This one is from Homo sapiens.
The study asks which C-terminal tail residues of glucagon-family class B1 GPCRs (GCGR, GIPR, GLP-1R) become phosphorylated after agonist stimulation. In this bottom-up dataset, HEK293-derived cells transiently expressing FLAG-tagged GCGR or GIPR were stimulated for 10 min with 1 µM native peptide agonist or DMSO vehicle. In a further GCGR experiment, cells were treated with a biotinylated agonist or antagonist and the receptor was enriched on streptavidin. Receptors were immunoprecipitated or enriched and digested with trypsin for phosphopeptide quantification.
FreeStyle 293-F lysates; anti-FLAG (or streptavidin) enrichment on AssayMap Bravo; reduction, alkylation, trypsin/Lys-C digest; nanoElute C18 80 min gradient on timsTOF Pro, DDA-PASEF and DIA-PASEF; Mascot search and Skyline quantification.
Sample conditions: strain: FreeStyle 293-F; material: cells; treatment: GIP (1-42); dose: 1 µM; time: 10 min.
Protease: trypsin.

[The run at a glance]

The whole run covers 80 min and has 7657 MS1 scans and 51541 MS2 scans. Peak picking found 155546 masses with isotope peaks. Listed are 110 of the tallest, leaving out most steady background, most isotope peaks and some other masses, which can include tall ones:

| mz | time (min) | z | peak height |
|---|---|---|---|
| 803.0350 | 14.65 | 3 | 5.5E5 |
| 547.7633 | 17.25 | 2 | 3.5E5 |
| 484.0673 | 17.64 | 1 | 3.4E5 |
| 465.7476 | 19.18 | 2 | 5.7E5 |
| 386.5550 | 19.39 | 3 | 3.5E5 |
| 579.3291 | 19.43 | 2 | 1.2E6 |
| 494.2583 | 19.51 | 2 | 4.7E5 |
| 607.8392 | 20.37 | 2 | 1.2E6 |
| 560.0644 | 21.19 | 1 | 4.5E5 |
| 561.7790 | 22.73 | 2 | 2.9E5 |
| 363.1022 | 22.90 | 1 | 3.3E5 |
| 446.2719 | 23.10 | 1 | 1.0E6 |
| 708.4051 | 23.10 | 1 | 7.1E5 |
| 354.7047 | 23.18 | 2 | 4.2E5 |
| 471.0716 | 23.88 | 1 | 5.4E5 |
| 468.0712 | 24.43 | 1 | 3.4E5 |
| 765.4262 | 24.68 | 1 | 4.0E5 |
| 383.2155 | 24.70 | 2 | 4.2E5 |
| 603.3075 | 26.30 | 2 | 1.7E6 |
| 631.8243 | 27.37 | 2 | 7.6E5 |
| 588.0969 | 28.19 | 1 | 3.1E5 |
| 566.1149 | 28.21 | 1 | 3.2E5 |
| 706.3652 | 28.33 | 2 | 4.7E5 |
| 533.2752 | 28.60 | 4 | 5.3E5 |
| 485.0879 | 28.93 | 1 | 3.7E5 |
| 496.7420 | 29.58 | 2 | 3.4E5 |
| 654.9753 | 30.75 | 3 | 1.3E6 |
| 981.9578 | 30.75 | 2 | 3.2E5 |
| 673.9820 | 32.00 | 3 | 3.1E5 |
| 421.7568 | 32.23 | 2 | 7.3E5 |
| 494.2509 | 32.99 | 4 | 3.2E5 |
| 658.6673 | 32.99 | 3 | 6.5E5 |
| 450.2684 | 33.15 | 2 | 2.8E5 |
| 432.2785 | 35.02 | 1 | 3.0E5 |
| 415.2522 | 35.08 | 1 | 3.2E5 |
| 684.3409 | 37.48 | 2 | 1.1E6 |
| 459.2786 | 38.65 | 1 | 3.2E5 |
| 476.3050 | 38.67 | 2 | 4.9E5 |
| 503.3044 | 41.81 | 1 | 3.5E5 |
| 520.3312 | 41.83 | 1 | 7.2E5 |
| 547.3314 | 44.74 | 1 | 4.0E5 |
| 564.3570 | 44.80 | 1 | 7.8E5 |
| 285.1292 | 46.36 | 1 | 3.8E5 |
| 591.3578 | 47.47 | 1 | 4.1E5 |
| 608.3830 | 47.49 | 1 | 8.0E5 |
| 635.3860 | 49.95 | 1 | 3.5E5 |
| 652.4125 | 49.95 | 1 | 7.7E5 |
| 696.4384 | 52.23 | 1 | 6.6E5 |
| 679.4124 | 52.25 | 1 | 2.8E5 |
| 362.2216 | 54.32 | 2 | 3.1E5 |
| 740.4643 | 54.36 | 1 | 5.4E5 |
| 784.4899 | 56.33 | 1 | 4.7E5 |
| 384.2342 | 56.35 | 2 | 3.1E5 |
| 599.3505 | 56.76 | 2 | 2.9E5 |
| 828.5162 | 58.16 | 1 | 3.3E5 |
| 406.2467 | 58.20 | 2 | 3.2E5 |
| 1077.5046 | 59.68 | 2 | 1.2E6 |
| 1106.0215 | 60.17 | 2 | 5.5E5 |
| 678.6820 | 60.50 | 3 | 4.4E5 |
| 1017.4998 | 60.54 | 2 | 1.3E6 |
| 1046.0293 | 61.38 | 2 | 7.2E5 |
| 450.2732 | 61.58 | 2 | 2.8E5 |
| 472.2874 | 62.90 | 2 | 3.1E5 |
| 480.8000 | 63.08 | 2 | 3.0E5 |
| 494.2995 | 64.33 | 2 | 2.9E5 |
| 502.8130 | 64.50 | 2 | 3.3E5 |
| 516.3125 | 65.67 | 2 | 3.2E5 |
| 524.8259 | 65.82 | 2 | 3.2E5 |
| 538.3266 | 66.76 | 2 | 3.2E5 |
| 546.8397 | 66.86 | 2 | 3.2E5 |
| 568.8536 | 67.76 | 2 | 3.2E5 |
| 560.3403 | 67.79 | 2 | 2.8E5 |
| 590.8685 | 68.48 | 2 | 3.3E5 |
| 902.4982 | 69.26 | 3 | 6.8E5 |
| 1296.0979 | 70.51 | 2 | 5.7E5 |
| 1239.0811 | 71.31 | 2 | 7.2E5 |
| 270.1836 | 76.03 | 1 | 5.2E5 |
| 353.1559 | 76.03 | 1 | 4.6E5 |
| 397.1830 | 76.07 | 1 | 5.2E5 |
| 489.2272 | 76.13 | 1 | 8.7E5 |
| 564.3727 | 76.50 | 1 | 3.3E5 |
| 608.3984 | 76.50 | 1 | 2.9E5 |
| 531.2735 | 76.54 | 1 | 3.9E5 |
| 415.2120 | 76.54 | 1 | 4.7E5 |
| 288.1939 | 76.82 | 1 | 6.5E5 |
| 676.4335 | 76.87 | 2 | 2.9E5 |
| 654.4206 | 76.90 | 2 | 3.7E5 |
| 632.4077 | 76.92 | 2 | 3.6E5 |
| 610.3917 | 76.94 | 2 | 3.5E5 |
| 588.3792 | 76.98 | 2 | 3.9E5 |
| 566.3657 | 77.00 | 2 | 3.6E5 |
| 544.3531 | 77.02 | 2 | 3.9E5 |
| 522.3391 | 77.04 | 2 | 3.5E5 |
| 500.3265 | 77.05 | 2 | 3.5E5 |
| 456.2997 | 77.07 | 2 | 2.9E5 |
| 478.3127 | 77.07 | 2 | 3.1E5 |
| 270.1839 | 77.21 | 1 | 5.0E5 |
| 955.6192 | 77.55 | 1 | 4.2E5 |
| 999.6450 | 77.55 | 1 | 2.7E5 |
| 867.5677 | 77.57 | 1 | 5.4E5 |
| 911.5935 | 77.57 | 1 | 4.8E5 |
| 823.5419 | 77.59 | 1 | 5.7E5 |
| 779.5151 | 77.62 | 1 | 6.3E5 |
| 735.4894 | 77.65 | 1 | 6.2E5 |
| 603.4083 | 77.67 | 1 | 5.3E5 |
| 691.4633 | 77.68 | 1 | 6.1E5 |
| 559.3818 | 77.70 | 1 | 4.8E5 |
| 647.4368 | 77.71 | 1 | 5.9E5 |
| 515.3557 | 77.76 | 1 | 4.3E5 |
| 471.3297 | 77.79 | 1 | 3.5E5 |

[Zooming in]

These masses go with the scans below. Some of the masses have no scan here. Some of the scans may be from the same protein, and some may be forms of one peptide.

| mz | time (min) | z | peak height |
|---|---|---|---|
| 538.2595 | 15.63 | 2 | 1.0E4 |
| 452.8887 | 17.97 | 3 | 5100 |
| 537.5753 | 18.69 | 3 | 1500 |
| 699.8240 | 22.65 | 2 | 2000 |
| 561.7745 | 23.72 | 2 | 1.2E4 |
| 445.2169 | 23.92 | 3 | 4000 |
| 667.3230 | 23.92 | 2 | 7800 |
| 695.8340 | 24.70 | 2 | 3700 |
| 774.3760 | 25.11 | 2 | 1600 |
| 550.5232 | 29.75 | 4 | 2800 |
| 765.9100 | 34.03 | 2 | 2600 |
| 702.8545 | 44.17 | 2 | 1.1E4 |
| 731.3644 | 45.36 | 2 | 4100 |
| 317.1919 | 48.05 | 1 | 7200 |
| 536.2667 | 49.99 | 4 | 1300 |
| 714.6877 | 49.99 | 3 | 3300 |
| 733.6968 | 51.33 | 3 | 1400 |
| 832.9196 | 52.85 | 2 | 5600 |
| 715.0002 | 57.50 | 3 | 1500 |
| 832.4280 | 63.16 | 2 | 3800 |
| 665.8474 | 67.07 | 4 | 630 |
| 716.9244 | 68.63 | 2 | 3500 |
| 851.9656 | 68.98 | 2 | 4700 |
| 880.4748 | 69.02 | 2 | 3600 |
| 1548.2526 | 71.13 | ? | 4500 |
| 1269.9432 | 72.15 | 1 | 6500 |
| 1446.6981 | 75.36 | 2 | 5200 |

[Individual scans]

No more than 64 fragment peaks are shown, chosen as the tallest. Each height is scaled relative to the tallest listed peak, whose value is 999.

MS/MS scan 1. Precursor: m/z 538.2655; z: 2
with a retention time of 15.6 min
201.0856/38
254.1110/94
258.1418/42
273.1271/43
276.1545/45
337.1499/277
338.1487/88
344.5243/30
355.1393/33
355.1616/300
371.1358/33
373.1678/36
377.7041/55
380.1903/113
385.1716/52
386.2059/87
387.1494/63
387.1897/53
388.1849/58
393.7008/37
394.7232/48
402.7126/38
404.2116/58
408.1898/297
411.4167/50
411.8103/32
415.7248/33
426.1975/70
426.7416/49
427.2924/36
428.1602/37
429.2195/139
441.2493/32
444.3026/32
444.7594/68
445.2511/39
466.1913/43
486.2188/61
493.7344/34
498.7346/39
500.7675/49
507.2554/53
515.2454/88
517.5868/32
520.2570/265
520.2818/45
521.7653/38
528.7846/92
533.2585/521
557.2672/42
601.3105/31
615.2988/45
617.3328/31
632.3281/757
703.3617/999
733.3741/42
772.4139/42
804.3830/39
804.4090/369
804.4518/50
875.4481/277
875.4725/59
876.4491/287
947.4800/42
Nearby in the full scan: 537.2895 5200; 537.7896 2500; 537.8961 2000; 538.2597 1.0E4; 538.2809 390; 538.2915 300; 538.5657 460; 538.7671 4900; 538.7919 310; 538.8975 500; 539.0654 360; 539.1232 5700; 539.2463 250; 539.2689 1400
Peptide: EAATAVEQEK 0.99
Protein: BAG family molecular chaperone regulator 2 (BAG2, O95816)
Ions assigned: 201.09: b2+ | 254.11: b3-H2O+ | 258.14: y2-H2O+ | 276.15: y2+ | 355.16: b4-H2O+ | 373.17: b4+ | 386.21: y3-H2O+ | 387.15: EQE internal | 387.19: y3-NH3+ | 393.70: y7-H2O++ | 402.71: y7++ | 404.21: y3+ | 426.20: b5-H2O+ | 429.22: y8-H2O++ | 486.22: VEQE internal | 515.25: y4-H2O+ | 533.26: y4+ | 615.30: y5-NH3+ | 632.33: y5+ | 703.36: y6+ | 804.41: y7+ | 875.45: y8+ | 876.45: y8+ M+1

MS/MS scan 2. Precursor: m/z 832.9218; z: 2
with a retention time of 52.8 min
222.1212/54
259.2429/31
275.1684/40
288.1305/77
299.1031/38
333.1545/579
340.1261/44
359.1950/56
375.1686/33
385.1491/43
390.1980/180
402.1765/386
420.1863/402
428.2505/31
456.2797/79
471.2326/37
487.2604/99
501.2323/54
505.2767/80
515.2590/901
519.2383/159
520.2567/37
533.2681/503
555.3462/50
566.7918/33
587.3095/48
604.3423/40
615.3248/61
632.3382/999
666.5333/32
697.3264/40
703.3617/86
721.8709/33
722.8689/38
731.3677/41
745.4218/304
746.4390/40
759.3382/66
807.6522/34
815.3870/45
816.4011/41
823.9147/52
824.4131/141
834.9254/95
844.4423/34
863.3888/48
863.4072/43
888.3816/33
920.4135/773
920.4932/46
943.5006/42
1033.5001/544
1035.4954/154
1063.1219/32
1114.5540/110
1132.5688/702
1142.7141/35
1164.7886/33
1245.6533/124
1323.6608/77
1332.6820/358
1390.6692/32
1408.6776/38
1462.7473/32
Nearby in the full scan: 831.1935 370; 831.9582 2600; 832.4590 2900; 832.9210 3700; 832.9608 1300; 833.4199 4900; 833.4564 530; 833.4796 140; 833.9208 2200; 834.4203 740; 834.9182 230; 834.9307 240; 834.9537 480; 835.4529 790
Peptide: [+57.0215]-FQSIVIGC[+57.0215]ALEDQK 0.75 or something unlisted 0.25
Protein: BAG family molecular chaperone regulator 2 (BAG2, O95816), if the peptide is right
Ions assigned: 275.17: y2+ | 333.15: b2+ | 390.20: y3+ | 402.18: b3-H2O+ | 420.19: b3+ | 428.25: QSIV internal | 501.23: y4-H2O+ | 505.28: a4+ | 515.26: b4-H2O+ | 519.24: y4+ | 533.27: b4+ | 566.79: y10++ | 604.34: a5+ | 632.34: b5+ | 703.36: y6+ | 721.87: y13-H2O++ | 745.42: b6+ | 823.91: parent-H2O++ | 824.41: parent-NH3++ | 863.39: y7+ | 920.41: y8+ | 1033.50: b9+ | 1114.55: y10-H2O+ | 1132.57: y10+ | 1245.65: y11+ | 1332.68: y12+ | 1390.67: b12+

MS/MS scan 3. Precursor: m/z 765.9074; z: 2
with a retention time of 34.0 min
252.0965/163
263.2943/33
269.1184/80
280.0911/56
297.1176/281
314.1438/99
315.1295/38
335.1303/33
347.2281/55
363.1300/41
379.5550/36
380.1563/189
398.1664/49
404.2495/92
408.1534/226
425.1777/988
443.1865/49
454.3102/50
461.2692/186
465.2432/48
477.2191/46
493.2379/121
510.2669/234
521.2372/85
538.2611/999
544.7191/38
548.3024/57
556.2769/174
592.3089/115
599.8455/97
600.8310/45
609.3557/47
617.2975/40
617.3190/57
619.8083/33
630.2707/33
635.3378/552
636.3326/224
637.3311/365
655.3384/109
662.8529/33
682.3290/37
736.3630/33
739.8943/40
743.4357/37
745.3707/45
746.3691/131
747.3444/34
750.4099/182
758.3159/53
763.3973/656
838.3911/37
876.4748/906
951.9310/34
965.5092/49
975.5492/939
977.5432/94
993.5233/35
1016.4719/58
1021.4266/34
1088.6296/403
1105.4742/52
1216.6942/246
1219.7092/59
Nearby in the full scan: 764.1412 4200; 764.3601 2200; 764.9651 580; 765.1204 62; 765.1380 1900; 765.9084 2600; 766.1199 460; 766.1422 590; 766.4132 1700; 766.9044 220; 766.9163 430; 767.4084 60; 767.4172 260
Peptide: E[+57.0215]QQIVIQSSGGLSK 0.35 or [+57.0215]-EQQIVIQSSGGLSK 0.15 or something unlisted 0.50
The doubt is over which residue is modified.
Protein: Stress-70 protein, mitochondrial (HSPA9, P38646), if the peptide is right
Ions assigned (best match): 297.12: b2-H2O+ | 315.13: b2+ | 347.23: y3+ | 404.25: y4+ | 425.18: b3-H2O+ | 443.19: b3+ | 461.27: y5+ | 538.26: b4-H2O+ | 548.30: y6+ | 556.28: b4+ | 599.85: y12-H2O++ | 617.32: y7-H2O+ | 635.34: y7+ | 637.33: b5-H2O+ | 655.34: b5+ | 745.37: y8-H2O+ | 746.37: y8-NH3+ | 750.41: b6-H2O+ | 763.40: y8+ | 876.47: y9+ | 965.51: b8-H2O+ | 975.55: y10+ | 1088.63: y11+ | 1216.69: y12+

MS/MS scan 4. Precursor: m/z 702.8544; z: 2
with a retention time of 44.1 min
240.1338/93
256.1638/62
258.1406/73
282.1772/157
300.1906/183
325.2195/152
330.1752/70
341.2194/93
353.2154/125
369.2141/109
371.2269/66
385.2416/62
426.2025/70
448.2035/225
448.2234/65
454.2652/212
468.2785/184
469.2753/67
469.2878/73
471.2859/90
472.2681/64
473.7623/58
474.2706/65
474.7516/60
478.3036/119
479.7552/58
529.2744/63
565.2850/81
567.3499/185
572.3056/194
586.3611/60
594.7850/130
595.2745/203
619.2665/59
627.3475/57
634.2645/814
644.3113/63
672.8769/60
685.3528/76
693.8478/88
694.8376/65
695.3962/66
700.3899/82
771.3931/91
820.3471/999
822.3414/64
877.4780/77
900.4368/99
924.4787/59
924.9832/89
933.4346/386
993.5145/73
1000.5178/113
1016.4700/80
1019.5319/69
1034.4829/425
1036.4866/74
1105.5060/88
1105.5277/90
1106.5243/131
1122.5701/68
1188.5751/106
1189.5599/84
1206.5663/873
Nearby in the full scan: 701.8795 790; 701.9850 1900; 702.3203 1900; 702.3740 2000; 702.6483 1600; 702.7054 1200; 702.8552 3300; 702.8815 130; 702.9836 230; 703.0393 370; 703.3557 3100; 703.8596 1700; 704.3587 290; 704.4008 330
Peptide: VVTATLWGEDADK 0.99
Protein: Replication protein A 70 kDa DNA-binding subunit (RPA1, P27694)
Ions assigned: 282.18: b3-H2O+ | 300.19: b3+ | 353.22: b4-H2O+ | 371.23: b4+ | 448.20: y4+ | 454.27: b5-H2O+ | 472.27: b5+ | 567.35: b6-H2O+ | 594.79: y11-H2O++ | 595.27: y11-NH3++ | 634.26: y6+ | 644.31: y12-H2O++ | 693.85: parent-H2O++ | 820.35: y7+ | 933.43: y8+ | 1016.47: y9-H2O+ | 1034.48: y9+ | 1105.51: y10+ | 1188.58: y11-H2O+ | 1189.56: y11-NH3+ | 1206.57: y11+

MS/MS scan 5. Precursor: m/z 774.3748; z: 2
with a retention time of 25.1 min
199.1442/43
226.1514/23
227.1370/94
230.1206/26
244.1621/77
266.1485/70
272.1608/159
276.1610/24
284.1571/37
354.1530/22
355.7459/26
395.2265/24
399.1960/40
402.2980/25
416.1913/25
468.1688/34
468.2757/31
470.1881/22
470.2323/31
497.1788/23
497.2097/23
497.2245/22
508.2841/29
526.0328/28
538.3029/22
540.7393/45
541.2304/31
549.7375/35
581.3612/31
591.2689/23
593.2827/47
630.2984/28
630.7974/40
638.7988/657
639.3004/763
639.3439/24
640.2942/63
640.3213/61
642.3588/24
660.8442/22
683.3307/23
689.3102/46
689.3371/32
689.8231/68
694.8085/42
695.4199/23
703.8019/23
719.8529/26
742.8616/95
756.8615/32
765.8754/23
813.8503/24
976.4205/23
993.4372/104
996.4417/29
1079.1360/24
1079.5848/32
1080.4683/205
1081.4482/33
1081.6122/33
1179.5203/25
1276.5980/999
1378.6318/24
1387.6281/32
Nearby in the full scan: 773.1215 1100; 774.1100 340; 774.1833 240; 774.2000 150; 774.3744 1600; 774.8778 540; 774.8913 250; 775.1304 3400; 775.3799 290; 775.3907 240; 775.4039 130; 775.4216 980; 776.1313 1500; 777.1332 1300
Peptide: [+57.0215]-LTPVSPESSSTEEK 0.40 or something unlisted 0.60
Protein: Sequestosome-1 (SQSTM1, Q13501), if the peptide is right
Ions assigned: 244.16: a2+ | 272.16: b2+ | 468.28: b4+ | 497.22: y9++ | 540.74: y10++ | 593.28: y5+ | 638.80: y12++ | 639.30: y12++ M+1 | 689.31: y13++ | 765.88: parent-NH3++ | 976.42: y9-NH3+ | 993.44: y9+ | 1080.47: y10+ | 1179.52: y11+ | 1276.60: y12+

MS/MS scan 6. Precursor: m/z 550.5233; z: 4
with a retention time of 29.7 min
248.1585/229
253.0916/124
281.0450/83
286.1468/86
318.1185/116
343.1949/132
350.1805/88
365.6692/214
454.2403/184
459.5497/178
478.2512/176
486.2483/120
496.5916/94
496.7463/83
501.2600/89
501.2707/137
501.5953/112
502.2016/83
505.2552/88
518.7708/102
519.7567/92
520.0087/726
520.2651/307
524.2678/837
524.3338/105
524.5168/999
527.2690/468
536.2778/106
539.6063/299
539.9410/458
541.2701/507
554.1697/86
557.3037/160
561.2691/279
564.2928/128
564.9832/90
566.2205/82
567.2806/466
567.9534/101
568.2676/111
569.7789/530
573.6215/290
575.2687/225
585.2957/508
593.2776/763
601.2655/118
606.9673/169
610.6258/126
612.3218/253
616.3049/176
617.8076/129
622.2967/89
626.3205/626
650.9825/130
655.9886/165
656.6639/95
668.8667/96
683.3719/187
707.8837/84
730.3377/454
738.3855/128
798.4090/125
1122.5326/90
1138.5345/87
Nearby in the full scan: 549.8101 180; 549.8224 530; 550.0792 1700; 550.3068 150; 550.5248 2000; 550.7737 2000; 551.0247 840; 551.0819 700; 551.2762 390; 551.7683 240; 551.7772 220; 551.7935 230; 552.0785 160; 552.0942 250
Peptide: none found

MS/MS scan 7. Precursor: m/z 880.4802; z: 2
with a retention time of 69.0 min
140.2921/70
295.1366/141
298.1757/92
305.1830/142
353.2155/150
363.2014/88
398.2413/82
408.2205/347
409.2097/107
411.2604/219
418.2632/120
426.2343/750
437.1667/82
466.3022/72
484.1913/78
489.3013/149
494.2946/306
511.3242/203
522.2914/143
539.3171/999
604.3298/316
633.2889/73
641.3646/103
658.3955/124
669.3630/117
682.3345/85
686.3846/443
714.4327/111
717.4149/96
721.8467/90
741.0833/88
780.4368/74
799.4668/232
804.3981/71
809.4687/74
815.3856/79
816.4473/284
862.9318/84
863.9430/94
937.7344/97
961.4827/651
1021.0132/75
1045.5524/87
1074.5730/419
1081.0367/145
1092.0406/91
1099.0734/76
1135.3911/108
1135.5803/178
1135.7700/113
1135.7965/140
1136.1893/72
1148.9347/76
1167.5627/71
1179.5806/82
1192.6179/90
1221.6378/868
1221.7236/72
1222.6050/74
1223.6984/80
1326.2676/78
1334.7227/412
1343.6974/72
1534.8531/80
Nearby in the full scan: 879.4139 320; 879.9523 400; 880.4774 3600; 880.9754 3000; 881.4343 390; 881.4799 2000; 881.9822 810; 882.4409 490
Peptide: [+57.0215]-APSIIFIDELDAIGTK 0.85 or something unlisted 0.15
Protein: 26S proteasome regulatory subunit 6A (PSMC3, P17980)
Ions assigned: 295.14: b3-H2O+ | 298.18: PSI internal | 305.18: y3+ | 398.24: a4+ | 408.22: b4-H2O+ | 411.26: PSII internal | 418.26: y4+ | 426.23: b4+ | 489.30: y5+ | 511.32: a5+ | 539.32: b5+ | 604.33: y6+ | 658.40: a6+ | 686.38: b6+ | 717.41: y7+ | 799.47: b7+ | 816.45: y15++ | 961.48: y9+ | 1074.57: y10+ | 1221.64: y11+ | 1334.72: y12+ | 1534.85: y14+

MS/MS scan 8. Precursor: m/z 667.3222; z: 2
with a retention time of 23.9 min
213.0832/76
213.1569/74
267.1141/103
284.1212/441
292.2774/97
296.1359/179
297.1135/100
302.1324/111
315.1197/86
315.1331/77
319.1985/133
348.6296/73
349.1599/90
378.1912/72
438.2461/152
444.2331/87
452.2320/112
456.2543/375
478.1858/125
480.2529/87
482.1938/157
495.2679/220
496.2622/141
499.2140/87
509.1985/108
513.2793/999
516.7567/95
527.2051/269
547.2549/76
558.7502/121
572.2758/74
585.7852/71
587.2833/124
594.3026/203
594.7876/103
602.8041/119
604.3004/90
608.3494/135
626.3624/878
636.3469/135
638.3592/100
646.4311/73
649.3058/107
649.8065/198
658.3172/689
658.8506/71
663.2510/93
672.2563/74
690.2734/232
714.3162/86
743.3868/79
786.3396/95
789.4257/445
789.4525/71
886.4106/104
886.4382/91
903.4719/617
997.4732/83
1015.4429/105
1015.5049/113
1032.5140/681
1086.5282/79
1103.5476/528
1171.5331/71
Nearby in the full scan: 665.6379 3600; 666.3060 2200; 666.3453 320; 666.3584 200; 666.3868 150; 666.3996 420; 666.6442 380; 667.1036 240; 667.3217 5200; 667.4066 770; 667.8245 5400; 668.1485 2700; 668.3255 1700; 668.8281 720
Peptide: ETAENYLGHTAK 0.99
Protein: Stress-70 protein, mitochondrial (HSPA9, P38646)
Ions assigned: 213.08: b2-H2O+ | 284.12: b3-H2O+ | 296.14: GHT internal | 302.13: b3+ | 319.20: y3+ | 438.25: y4-H2O+ | 452.23: y8++ | 456.25: y4+ | 495.27: y5-H2O+ | 499.21: b9-H2O++ | 513.28: y5+ | 516.76: y9++ | 527.21: b5-H2O+ | 558.75: b10++ | 602.80: y11++ | 608.35: y6-H2O+ | 626.36: y6+ | 658.32: parent-H2O++ | 690.27: b6-H2O+ | 789.43: y7+ | 886.44: y8-NH3+ | 903.47: y8+ | 1015.44: b9+ | 1032.51: y9+ | 1086.53: y10-NH3+ | 1103.55: y10+

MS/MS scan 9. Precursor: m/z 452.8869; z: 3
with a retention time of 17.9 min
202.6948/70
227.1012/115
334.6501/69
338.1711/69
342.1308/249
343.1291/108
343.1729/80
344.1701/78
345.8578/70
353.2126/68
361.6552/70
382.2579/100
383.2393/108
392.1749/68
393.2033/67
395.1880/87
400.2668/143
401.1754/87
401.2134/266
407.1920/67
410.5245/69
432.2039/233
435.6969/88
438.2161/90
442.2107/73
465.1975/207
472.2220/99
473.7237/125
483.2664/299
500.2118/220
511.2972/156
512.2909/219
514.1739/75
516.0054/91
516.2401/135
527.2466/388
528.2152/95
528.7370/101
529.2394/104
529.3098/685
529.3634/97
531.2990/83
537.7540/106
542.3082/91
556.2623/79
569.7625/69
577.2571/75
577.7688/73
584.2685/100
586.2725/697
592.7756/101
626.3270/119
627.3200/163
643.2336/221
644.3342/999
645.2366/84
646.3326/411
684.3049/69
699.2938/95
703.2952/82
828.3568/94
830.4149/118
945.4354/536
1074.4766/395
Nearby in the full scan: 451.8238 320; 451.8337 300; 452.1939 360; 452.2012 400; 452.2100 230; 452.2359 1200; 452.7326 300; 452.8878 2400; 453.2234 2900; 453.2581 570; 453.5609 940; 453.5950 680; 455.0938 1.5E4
Peptide: [+57.0215]-KPEDWDERPK 0.85 or something unlisted 0.15
Protein: Calnexin (CANX, P27824)
Ions assigned: 227.10: PE internal | 342.13: PED internal | 382.26: y3-H2O+ | 383.24: y3-NH3+ | 395.19: b3-NH3+ | 400.27: y3+ | 401.18: DER internal | 407.19: y6-NH3++ | 511.30: y4-H2O+ | 527.25: b4+ | 528.74: y8-H2O++ | 529.24: y8-NH3++ | 529.31: y4+ | 537.75: y8++ | 586.27: y9++ | 626.33: y5-H2O+ | 643.23: PEDWD internal | 644.33: y5+ | 828.36: b6+ | 830.41: y6+ | 945.44: y7+ | 1074.48: y8+

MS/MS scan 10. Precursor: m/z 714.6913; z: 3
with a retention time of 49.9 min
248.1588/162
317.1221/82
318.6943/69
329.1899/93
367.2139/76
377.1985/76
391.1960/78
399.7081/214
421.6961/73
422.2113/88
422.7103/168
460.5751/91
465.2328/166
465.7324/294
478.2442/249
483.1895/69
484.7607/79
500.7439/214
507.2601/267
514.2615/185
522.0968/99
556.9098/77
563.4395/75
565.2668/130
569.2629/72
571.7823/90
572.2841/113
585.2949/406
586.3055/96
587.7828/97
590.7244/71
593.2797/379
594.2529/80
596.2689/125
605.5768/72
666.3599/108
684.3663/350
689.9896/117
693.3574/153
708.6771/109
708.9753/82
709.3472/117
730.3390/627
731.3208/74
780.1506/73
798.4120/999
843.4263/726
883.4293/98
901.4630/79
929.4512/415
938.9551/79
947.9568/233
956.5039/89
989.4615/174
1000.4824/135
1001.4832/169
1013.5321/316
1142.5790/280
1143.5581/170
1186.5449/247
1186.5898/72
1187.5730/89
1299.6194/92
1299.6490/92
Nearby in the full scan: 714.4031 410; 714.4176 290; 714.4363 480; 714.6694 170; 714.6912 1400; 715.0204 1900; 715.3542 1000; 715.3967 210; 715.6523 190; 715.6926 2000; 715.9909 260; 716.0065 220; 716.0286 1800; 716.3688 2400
Peptide: ERVEAVNMAEGIIHDTETK 0.99
Protein: Stress-70 protein, mitochondrial (HSPA9, P38646)
Ions assigned: 248.16: y2+ | 367.21: b3-H2O+ | 377.20: y3+ | 391.20: b7-NH3++ | 399.71: b7++ | 422.21: y7++ | 465.23: b8++ | 478.24: y4+ | 500.74: b9++ | 507.26: y9++ | 514.26: b4+ | 565.27: b10++ | 571.78: y10++ | 572.28: y10++ M+1 | 585.29: b5+ | 593.28: y5+ | 666.36: b6-H2O+ | 684.37: b6+ | 708.68: parent-H2O+++ | 730.34: y6+ | 798.41: b7+ | 843.43: y7+ | 883.43: b16++ | 929.45: b8+ | 938.96: b17-H2O++ | 947.96: b17++ | 956.50: y8+ | 989.46: b18-H2O++ | 1000.48: b9+ | 1001.48: b9+ M+1 | 1013.53: y9+ | 1142.58: y10+ | 1186.54: b11+ | 1299.65: b12+

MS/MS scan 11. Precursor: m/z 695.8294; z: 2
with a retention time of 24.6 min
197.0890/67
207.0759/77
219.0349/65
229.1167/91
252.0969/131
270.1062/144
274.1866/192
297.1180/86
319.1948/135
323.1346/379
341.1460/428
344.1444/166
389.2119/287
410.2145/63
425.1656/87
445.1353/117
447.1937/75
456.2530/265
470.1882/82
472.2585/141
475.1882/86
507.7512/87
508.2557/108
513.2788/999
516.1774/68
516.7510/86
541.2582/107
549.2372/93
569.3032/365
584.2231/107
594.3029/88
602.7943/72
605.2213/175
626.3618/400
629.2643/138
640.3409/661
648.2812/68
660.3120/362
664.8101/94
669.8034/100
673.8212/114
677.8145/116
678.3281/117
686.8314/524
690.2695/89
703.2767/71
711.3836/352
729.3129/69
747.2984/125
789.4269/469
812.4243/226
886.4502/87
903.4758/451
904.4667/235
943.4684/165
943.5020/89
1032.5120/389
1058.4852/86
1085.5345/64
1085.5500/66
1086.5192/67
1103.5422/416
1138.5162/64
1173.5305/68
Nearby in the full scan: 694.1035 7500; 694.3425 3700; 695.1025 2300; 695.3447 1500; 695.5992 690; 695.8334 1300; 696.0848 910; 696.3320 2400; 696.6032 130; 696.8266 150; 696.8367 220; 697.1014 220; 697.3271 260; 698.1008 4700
Compared with scan 8, this peptide measures about 57.01 Da heavier. Shared peaks include scan 8's y5+, y6+, y7+, y8+, y9+, y9++, y10+ and y11++.
Peptide: [+57.0215]-ETAENYLGHTAK 0.80 or E[+57.0215]TAENYLGHTAK 0.10
The doubt is over which residue is modified.
Protein: Stress-70 protein, mitochondrial (HSPA9, P38646)
Ions assigned (best match): 270.11: b2-H2O+ | 319.19: y3+ | 341.15: b3-H2O+ | 456.25: y4+ | 470.19: b4-H2O+ | 507.75: y9-H2O++ | 508.26: y9-NH3++ | 513.28: y5+ | 516.75: y9++ | 584.22: b5-H2O+ | 602.79: y11++ | 626.36: y6+ | 686.83: parent-H2O++ | 747.30: b6-H2O+ | 789.43: y7+ | 886.45: y8-NH3+ | 903.48: y8+ | 1032.51: y9+ | 1085.53: y10-H2O+ | 1086.52: y10-NH3+ | 1103.54: y10+ | 1173.53: b10+

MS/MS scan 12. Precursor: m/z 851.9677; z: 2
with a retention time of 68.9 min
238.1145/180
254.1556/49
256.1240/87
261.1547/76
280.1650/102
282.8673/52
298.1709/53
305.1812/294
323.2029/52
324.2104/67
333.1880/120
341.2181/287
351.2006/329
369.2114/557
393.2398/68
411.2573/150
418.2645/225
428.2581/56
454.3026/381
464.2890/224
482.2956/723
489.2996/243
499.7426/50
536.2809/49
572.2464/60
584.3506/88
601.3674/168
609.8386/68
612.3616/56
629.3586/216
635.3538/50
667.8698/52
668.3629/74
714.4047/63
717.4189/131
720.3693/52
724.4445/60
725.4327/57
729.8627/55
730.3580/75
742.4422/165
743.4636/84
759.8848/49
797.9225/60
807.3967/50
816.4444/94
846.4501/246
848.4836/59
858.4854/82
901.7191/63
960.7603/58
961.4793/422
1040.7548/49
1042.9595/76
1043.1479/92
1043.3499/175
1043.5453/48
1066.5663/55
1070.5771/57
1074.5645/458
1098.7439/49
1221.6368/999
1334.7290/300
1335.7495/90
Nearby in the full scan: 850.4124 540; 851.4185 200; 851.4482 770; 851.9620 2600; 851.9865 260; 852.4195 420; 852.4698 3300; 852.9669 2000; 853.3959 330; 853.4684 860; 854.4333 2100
Compared with scan 7, this peptide measures about 57.02 Da lighter. Shared peaks include that scan's y4+, y5+, y7+, y9+, y10+, y11+, y12+ and y15++. Shifted by that mass: that scan's b4+ to 369.21, b5+ to 482.30, b6+ to 629.36, b7+ to 742.44.
Peptide: APSIIFIDELDAIGTK 0.99
Protein: 26S proteasome regulatory subunit 6A (PSMC3, P17980)
Ions assigned: 238.11: b3-H2O+ | 305.18: y3+ | 341.22: a4+ | 351.20: b4-H2O+ | 369.21: b4+ | 411.26: PSII internal | 418.26: y4+ | 454.30: a5+ | 464.29: b5-H2O+ | 482.30: b5+ | 489.30: y5+ | 601.37: a6+ | 629.36: b6+ | 667.87: y12++ | 717.42: y7+ | 724.44: b7-H2O+ | 742.44: b7+ | 816.44: y15++ | 846.45: y8+ | 961.48: y9+ | 1074.56: y10+ | 1221.64: y11+ | 1334.73: y12+

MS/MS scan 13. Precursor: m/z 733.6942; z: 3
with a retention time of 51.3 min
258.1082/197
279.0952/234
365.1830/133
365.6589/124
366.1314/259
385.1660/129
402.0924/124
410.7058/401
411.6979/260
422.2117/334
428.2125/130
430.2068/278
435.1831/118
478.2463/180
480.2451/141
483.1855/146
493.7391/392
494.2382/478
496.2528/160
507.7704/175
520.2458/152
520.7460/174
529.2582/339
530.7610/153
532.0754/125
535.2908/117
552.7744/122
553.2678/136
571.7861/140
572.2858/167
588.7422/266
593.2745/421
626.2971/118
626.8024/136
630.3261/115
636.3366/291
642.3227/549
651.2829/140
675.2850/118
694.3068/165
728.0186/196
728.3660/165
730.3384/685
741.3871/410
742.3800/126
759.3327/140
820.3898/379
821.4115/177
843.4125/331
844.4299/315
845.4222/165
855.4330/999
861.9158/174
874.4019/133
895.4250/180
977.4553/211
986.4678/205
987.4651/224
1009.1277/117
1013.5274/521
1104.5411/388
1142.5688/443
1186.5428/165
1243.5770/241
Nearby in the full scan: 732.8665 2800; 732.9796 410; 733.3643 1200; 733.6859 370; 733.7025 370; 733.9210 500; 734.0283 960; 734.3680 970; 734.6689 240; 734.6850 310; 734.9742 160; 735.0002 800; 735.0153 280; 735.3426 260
Peptide: E[+57.0215]RVEAVNMAEGIIHDTETK 0.20 or ERVE[+57.0215]AVNMAEGIIHDTETK 0.15 or [+57.0215]-ERVEAVNMAEGIIHDTETK 0.05 or something unlisted 0.60
The doubt is over which residue is modified.
Protein: Stress-70 protein, mitochondrial (HSPA9, P38646), if the peptide is right
Ions assigned (best match): 258.11: AEG internal | 422.21: y7++ | 428.21: b7++ | 478.25: y4+ | 483.19: HDTE internal | 493.74: b8++ | 494.24: b8++ M+1 | 520.25: b9-H2O++ | 520.75: b9-NH3++ | 529.26: b9++ | 553.27: b4-H2O+ | 571.79: y10++ | 572.29: y10++ M+1 | 593.27: y5+ | 642.32: b5+ | 728.02: parent-NH3+++ | 730.34: y6+ | 741.39: b6+ | 843.41: y7+ | 855.43: b7+ | 986.47: b8+ | 987.47: b8+ M+1 | 1013.53: y9+ | 1142.57: y10+ | 1186.54: b10+ | 1243.58: b11+

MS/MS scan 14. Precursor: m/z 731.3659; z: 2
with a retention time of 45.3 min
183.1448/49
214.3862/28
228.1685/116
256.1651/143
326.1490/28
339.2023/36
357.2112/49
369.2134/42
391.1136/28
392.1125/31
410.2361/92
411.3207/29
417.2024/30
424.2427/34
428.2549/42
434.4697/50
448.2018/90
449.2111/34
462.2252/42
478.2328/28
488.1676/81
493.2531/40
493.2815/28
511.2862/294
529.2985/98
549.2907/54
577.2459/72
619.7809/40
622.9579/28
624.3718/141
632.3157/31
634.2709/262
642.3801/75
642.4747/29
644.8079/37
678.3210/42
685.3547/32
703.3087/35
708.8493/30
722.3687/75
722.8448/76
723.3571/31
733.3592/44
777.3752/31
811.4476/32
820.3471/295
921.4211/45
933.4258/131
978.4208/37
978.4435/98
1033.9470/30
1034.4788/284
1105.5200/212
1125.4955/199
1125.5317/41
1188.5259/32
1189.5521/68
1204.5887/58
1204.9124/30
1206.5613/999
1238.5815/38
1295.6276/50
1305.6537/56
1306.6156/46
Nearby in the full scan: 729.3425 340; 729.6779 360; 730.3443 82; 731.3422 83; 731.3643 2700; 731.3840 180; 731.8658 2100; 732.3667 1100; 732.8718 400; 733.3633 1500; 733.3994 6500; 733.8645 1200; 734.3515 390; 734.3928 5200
Compared with scan 4, the neutral mass is about 57.02 Da heavier. The peaks in common include scan 4's y4+, y6+, y7+, y8+, y9+, y10+ and y11+. Shifted by that mass: that scan's b3+ to 357.21, b4+ to 428.25, b5+ to 529.30.
Peptide: [+57.0215]-VVTATLWGEDADK 0.80 or something unlisted 0.20
Protein: Replication protein A 70 kDa DNA-binding subunit (RPA1, P27694), if the peptide is right
Ions assigned: 228.17: a2+ | 256.17: b2+ | 339.20: b3-H2O+ | 357.21: b3+ | 410.24: b4-H2O+ | 428.25: b4+ | 448.20: y4+ | 511.29: b5-H2O+ | 529.30: b5+ | 577.25: y5+ | 624.37: b6-H2O+ | 634.27: y6+ | 642.38: b6+ | 644.81: y12-NH3++ | 722.37: parent-H2O++ | 722.84: parent-NH3++ | 820.35: y7+ | 933.43: y8+ | 1034.48: y9+ | 1105.52: y10+ | 1189.55: y11-NH3+ | 1206.56: y11+ | 1305.65: y12+

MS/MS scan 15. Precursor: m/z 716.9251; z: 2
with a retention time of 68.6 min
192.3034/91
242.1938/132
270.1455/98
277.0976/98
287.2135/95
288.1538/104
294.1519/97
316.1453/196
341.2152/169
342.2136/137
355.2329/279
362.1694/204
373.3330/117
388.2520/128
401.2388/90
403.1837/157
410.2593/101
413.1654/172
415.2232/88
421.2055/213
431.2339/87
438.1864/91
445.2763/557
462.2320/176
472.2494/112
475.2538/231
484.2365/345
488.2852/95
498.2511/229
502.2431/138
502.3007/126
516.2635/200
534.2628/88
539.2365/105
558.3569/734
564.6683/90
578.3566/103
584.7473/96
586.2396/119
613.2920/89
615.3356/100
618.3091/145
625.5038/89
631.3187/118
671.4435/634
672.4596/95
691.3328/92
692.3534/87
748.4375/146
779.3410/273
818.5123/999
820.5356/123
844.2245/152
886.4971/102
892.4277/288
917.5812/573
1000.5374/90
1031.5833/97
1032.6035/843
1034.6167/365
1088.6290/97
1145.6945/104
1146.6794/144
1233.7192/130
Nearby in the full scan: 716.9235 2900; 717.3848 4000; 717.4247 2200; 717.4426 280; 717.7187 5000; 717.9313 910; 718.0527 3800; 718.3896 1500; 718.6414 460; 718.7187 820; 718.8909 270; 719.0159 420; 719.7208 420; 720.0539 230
Peptide: LSSLDVFIIGAVAK 0.99
Protein: Peroxisomal membrane protein PMP34 (SLC25A17, O43808)
Ions assigned: 270.15: b3-H2O+ | 288.15: b3+ | 341.22: IGAV internal | 355.23: IIGA internal | 362.17: DVF internal | 388.25: y4+ | 401.24: b4+ | 403.18: SSLD internal | 445.28: y5+ | 475.25: LDVF internal | 498.25: b5-H2O+ | 516.26: b5+ | 558.36: y6+ | 615.34: b6+ | 671.44: y7+ | 818.51: y8+ | 917.58: y9+ | 1032.60: y10+ | 1145.69: y11+

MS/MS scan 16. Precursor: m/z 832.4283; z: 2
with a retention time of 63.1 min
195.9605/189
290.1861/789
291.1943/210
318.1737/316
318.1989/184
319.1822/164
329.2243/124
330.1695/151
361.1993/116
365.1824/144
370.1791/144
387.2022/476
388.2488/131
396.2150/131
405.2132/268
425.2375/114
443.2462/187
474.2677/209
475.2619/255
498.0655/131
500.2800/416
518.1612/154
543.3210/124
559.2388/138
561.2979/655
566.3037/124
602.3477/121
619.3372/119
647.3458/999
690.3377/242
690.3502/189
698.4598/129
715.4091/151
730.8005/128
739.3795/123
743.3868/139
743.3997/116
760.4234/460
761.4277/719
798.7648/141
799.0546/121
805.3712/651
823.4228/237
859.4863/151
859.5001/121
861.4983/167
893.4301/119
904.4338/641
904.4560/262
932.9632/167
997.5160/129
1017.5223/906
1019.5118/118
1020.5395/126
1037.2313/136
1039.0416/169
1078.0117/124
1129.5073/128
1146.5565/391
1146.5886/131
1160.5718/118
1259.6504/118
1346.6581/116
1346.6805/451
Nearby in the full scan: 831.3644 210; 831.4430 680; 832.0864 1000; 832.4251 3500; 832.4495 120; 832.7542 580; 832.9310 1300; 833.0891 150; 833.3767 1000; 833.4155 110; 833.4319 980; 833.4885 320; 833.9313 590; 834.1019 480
Peptide: [+57.0215]-LFSLELVDESGEIR 0.70 or something unlisted 0.30
Protein: Replication protein A 70 kDa DNA-binding subunit (RPA1, P27694), if the peptide is right
Ions assigned: 290.19: a2+ | 387.20: b3-H2O+ | 405.21: b3+ | 474.27: y4+ | 500.28: b4-H2O+ | 561.30: y5+ | 647.35: b5+ | 690.34: y6+ | 760.42: b6+ | 805.37: y7+ | 823.42: parent-H2O++ | 859.49: b7+ | 904.43: y8+ | 1017.52: y9+ | 1146.56: y10+ | 1259.65: y11+ | 1346.68: y12+

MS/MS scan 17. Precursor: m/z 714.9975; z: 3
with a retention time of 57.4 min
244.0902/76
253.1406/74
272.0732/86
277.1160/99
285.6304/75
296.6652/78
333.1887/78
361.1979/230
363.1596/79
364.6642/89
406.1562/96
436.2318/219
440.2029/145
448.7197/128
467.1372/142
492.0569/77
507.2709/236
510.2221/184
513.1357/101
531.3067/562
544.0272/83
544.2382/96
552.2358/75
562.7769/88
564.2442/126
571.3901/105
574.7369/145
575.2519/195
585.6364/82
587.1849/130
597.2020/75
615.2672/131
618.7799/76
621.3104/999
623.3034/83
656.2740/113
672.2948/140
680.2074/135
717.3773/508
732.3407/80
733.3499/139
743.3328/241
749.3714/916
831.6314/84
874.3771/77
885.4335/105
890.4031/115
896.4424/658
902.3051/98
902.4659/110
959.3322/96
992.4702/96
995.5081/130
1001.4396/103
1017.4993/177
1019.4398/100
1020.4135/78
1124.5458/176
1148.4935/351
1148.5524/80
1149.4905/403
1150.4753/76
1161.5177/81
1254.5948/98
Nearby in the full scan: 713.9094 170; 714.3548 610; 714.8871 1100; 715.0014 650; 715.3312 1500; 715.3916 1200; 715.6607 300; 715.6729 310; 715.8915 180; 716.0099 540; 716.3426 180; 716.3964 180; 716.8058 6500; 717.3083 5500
Peptide: [+57.0215]-DKNEQAFEEVFQNANFR 0.40 or DKNE[+57.0215]QAFEEVFQNANFR 0.15 or D[+57.0215]KNEQAFEEVFQNANFR 0.10 or DK[+57.0215]NEQAFEEVFQNANFR 0.05 or something unlisted 0.30
The doubt is over which residue is modified.
Protein: Replication protein A 70 kDa DNA-binding subunit (RPA1, P27694), if the peptide is right
Ions assigned (best match): 277.12: FE internal | 363.16: b6-H2O++ | 436.23: y3+ | 440.20: y7-NH3++ | 448.72: y7++ | 507.27: y4+ | 510.22: b8++ | 544.24: b4+ | 562.78: y9++ | 574.74: b9++ | 615.27: b10-H2O++ | 618.78: y10-NH3++ | 621.31: y5+ | 672.29: b5+ | 732.34: y6-NH3+ | 743.33: b6+ | 749.37: y6+ | 890.40: b7+ | 896.44: y7+ | 995.51: y8+ | 1001.44: b8-H2O+ | 1019.44: b8+ | 1124.55: y9+ | 1148.49: b9+ | 1149.49: b9+ M+1

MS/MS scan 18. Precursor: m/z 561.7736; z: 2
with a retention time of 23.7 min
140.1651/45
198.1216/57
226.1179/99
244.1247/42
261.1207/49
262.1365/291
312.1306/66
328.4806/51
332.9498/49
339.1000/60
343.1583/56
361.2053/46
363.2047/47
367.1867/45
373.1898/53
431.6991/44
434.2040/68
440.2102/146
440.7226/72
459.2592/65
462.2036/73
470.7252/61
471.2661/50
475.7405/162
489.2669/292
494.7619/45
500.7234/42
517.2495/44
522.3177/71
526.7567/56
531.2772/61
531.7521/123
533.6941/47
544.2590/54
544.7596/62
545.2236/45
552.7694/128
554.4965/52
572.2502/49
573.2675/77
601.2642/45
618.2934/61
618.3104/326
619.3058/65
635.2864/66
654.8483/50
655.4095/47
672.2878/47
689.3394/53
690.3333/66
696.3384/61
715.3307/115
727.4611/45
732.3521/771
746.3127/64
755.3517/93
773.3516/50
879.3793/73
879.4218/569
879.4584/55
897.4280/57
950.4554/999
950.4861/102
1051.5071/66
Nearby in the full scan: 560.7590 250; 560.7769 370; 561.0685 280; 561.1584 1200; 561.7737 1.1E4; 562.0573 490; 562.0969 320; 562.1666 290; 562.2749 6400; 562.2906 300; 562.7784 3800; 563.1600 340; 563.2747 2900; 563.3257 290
Peptide: ATAFNEQVDK 0.99
Protein: Replication protein A 70 kDa DNA-binding subunit (RPA1, P27694)
Ions assigned: 226.12: b3-H2O+ | 244.12: b3+ | 262.14: y2+ | 343.16: QVD internal | 361.21: y3+ | 373.19: b4-H2O+ | 431.70: y7-NH3++ | 434.20: TAFN internal | 440.21: y7++ | 489.27: y4+ | 517.25: y9-H2O++ | 552.77: parent-H2O++ | 618.31: y5+ | 715.33: y6-NH3+ | 732.35: y6+ | 879.42: y7+ | 950.46: y8+ | 1051.51: y9+

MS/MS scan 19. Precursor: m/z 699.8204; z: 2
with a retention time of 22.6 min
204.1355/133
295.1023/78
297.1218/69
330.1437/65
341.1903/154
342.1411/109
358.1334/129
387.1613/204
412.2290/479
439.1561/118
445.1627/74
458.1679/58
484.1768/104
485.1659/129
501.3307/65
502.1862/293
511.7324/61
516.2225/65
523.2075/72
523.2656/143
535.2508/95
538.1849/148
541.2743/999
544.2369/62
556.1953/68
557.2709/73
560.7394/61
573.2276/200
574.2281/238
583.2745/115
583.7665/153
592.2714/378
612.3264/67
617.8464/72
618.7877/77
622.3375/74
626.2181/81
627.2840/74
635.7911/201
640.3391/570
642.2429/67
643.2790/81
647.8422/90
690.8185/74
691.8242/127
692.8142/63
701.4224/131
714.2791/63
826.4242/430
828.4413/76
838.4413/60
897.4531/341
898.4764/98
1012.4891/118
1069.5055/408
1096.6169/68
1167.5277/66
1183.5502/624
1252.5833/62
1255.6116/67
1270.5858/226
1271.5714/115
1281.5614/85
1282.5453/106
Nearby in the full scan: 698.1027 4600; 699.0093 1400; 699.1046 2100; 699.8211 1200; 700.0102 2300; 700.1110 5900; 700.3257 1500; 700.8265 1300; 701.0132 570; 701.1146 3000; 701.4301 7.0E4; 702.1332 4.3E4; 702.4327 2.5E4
Peptide: [+57.0215]-ASNGDAWVEAHGK 0.85 or something unlisted 0.15
Protein: Stress-70 protein, mitochondrial (HSPA9, P38646)
Ions assigned: 204.14: y2+ | 330.14: b3+ | 341.19: y3+ | 358.13: NGDA internal | 387.16: b4+ | 412.23: y4+ | 484.18: b5-H2O+ | 485.17: b5-NH3+ | 502.19: b5+ | 523.27: y5-H2O+ | 535.25: y10++ | 541.27: y5+ | 556.20: b6-NH3+ | 573.23: b6+ | 583.27: y11-H2O++ | 583.77: y11-NH3++ | 592.27: y11++ | 622.34: y6-H2O+ | 627.28: y12-NH3++ | 635.79: y12++ | 640.34: y6+ | 690.82: parent-H2O++ | 826.42: y7+ | 897.45: y8+ | 1012.49: y9+ | 1069.51: y10+ | 1183.55: y11+ | 1252.58: y12-H2O+ | 1270.59: y12+

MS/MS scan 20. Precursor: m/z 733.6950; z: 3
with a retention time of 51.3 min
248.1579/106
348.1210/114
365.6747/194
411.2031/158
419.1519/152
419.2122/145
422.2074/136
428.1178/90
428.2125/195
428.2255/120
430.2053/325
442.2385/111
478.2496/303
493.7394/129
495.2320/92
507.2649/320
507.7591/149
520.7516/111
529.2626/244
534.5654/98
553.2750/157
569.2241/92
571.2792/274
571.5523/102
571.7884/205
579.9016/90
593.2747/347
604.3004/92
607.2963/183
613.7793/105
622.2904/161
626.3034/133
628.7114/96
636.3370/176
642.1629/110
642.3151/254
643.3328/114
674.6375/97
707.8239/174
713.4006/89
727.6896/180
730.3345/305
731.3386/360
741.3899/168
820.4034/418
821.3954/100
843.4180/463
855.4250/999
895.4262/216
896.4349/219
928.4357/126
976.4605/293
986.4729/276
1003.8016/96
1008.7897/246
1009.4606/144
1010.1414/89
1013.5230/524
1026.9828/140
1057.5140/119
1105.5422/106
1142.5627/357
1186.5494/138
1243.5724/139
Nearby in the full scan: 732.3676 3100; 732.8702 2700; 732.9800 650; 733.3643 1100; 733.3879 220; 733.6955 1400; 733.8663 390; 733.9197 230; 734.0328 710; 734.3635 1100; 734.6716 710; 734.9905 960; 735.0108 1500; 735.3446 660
Peptide: [+57.0215]-ERVEAVNMAEGIIHDTETK 0.30 or E[+57.0215]RVEAVNMAEGIIHDTETK 0.20 or something unlisted 0.50
The doubt is over which residue is modified.
Protein: Stress-70 protein, mitochondrial (HSPA9, P38646), if the peptide is right
Ions assigned (best match): 248.16: y2+ | 365.67: y6++ | 419.21: b7-H2O++ | 422.21: y7++ | 428.23: b7++ | 442.24: b3+ | 478.25: y4+ | 493.74: b8++ | 507.26: y9++ | 520.75: b9-NH3++ | 529.26: b9++ | 553.28: b4-H2O+ | 571.28: b4+ | 571.79: y10++ | 593.27: y5+ | 607.30: y11++ | 613.78: b11-NH3++ | 622.29: b11++ | 642.32: b5+ | 727.69: parent-H2O+++ | 730.33: y6+ | 741.39: b6+ | 843.42: y7+ | 855.43: b7+ | 976.46: b17++ | 986.47: b8+ | 1013.52: y9+ | 1026.98: b18++ | 1057.51: b9+ | 1142.56: y10+ | 1186.55: b10+ | 1243.57: b11+

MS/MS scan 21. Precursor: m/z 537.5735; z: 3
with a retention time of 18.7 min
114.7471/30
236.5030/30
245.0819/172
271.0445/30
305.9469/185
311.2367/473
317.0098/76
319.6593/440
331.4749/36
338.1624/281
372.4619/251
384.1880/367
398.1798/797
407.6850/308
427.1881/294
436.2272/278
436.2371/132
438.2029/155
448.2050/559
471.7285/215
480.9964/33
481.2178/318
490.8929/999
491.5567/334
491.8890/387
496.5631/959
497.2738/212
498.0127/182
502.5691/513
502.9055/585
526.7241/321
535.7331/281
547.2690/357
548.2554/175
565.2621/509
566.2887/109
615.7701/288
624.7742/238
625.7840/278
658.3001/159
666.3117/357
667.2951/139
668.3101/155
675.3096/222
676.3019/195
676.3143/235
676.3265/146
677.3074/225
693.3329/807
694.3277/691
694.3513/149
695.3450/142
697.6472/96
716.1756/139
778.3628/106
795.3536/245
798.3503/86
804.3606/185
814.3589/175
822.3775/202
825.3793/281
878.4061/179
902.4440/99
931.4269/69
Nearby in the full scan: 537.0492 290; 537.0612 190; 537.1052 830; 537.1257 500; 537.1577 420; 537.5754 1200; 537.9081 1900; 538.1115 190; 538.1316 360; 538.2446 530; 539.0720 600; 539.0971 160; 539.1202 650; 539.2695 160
Peptide: no reliable match

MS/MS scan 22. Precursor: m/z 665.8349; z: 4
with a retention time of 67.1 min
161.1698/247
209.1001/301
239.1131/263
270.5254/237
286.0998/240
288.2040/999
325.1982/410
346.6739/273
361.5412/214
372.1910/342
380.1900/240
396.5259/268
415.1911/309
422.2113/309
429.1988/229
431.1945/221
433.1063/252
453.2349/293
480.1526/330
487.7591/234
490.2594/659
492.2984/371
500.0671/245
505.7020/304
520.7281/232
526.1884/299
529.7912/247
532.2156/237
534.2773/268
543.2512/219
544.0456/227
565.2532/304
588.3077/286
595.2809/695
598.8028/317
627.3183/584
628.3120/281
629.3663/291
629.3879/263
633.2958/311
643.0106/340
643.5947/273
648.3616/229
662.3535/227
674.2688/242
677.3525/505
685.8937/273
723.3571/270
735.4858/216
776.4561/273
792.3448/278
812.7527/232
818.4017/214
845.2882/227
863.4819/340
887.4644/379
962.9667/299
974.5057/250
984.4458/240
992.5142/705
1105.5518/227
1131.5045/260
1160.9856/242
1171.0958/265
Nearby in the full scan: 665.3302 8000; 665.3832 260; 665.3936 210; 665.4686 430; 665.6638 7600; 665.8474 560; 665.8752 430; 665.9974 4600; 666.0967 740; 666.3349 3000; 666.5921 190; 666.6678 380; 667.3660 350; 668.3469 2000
Peptide: HAIGLSC[+57.0215]ELVVEHIQSFLHSDIR 0.90
Protein: Brefeldin A-inhibited guanine nucleotide-exchange protein 3 (ARFGEF3, Q5TH69)
Ions assigned: 209.10: b2+ | 288.20: y2+ | 380.19: EHI internal | 487.76: y8++ | 490.26: y4+ | 492.30: b5+ | 627.32: y5+ | 723.36: b13++ | 887.46: y7+ | 974.51: y8+
Probable co-eluting peptide: THNLEPYFESFINNLR, 3+, precursor 665.33. Ions: 239.11: b2+ | 595.28: b5+ | 629.37: y5+ | 992.51: y8+ | 1131.50: b9+

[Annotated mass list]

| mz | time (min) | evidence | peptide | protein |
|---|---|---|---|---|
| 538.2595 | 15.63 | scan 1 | EAATAVEQEK | BAG2 |
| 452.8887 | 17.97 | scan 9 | [+57.0215]-KPEDWDERPK | CANX |
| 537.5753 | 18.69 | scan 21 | unassigned | - |
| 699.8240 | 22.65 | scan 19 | [+57.0215]-ASNGDAWVEAHGK | HSPA9 |
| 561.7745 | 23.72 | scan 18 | ATAFNEQVDK | RPA1 |
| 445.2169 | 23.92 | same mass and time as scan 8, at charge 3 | ETAENYLGHTAK | HSPA9 |
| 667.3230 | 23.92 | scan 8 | ETAENYLGHTAK | HSPA9 |
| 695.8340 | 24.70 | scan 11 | [+57.0215]-ETAENYLGHTAK (site uncertain) | HSPA9 |
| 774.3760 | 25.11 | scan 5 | [+57.0215]-LTPVSPESSSTEEK (only a guess) | SQSTM1, if the peptide is right |
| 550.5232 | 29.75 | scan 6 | unassigned | - |
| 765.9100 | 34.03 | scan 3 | E[+57.0215]QQIVIQSSGGLSK (only a guess) | HSPA9, if the peptide is right |
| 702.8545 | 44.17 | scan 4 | VVTATLWGEDADK | RPA1 |
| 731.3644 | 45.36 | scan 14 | [+57.0215]-VVTATLWGEDADK (uncertain) | RPA1, if the peptide is right |
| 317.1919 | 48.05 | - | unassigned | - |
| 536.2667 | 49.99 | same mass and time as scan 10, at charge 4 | ERVEAVNMAEGIIHDTETK | HSPA9 |
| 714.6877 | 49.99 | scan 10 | ERVEAVNMAEGIIHDTETK | HSPA9 |
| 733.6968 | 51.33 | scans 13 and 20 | [+57.0215]-ERVEAVNMAEGIIHDTETK (only a guess) | HSPA9, if the peptide is right |
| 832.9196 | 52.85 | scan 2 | [+57.0215]-FQSIVIGC[+57.0215]ALEDQK (uncertain) | BAG2, if the peptide is right |
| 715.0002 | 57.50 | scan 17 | [+57.0215]-DKNEQAFEEVFQNANFR (only a guess) | RPA1, if the peptide is right |
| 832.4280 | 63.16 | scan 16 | [+57.0215]-LFSLELVDESGEIR (uncertain) | RPA1, if the peptide is right |
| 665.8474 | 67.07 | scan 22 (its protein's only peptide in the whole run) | HAIGLSC[+57.0215]ELVVEHIQSFLHSDIR | ARFGEF3 (rests on one peptide) |
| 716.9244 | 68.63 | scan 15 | LSSLDVFIIGAVAK | SLC25A17 |
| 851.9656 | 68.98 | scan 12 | APSIIFIDELDAIGTK | PSMC3 |
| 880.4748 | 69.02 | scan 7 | [+57.0215]-APSIIFIDELDAIGTK | PSMC3 |
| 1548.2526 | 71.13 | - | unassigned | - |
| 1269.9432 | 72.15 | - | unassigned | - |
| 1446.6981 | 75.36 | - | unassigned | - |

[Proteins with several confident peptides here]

- Scans 4 and 18: 2 peptides of Replication protein A 70 kDa DNA-binding subunit (RPA1, P27694). These scans cover residues 235-244 and 355-367 of its 616 residues. Scans 14, 16 and 17 may belong here too.
- Scans 8, 10, 11 and 19: 3 peptides of Stress-70 protein, mitochondrial (HSPA9, P38646). These scans cover residues 147-159, 176-187 and 577-595 of its 679 residues. Scans 3, 13 and 20 may belong here too.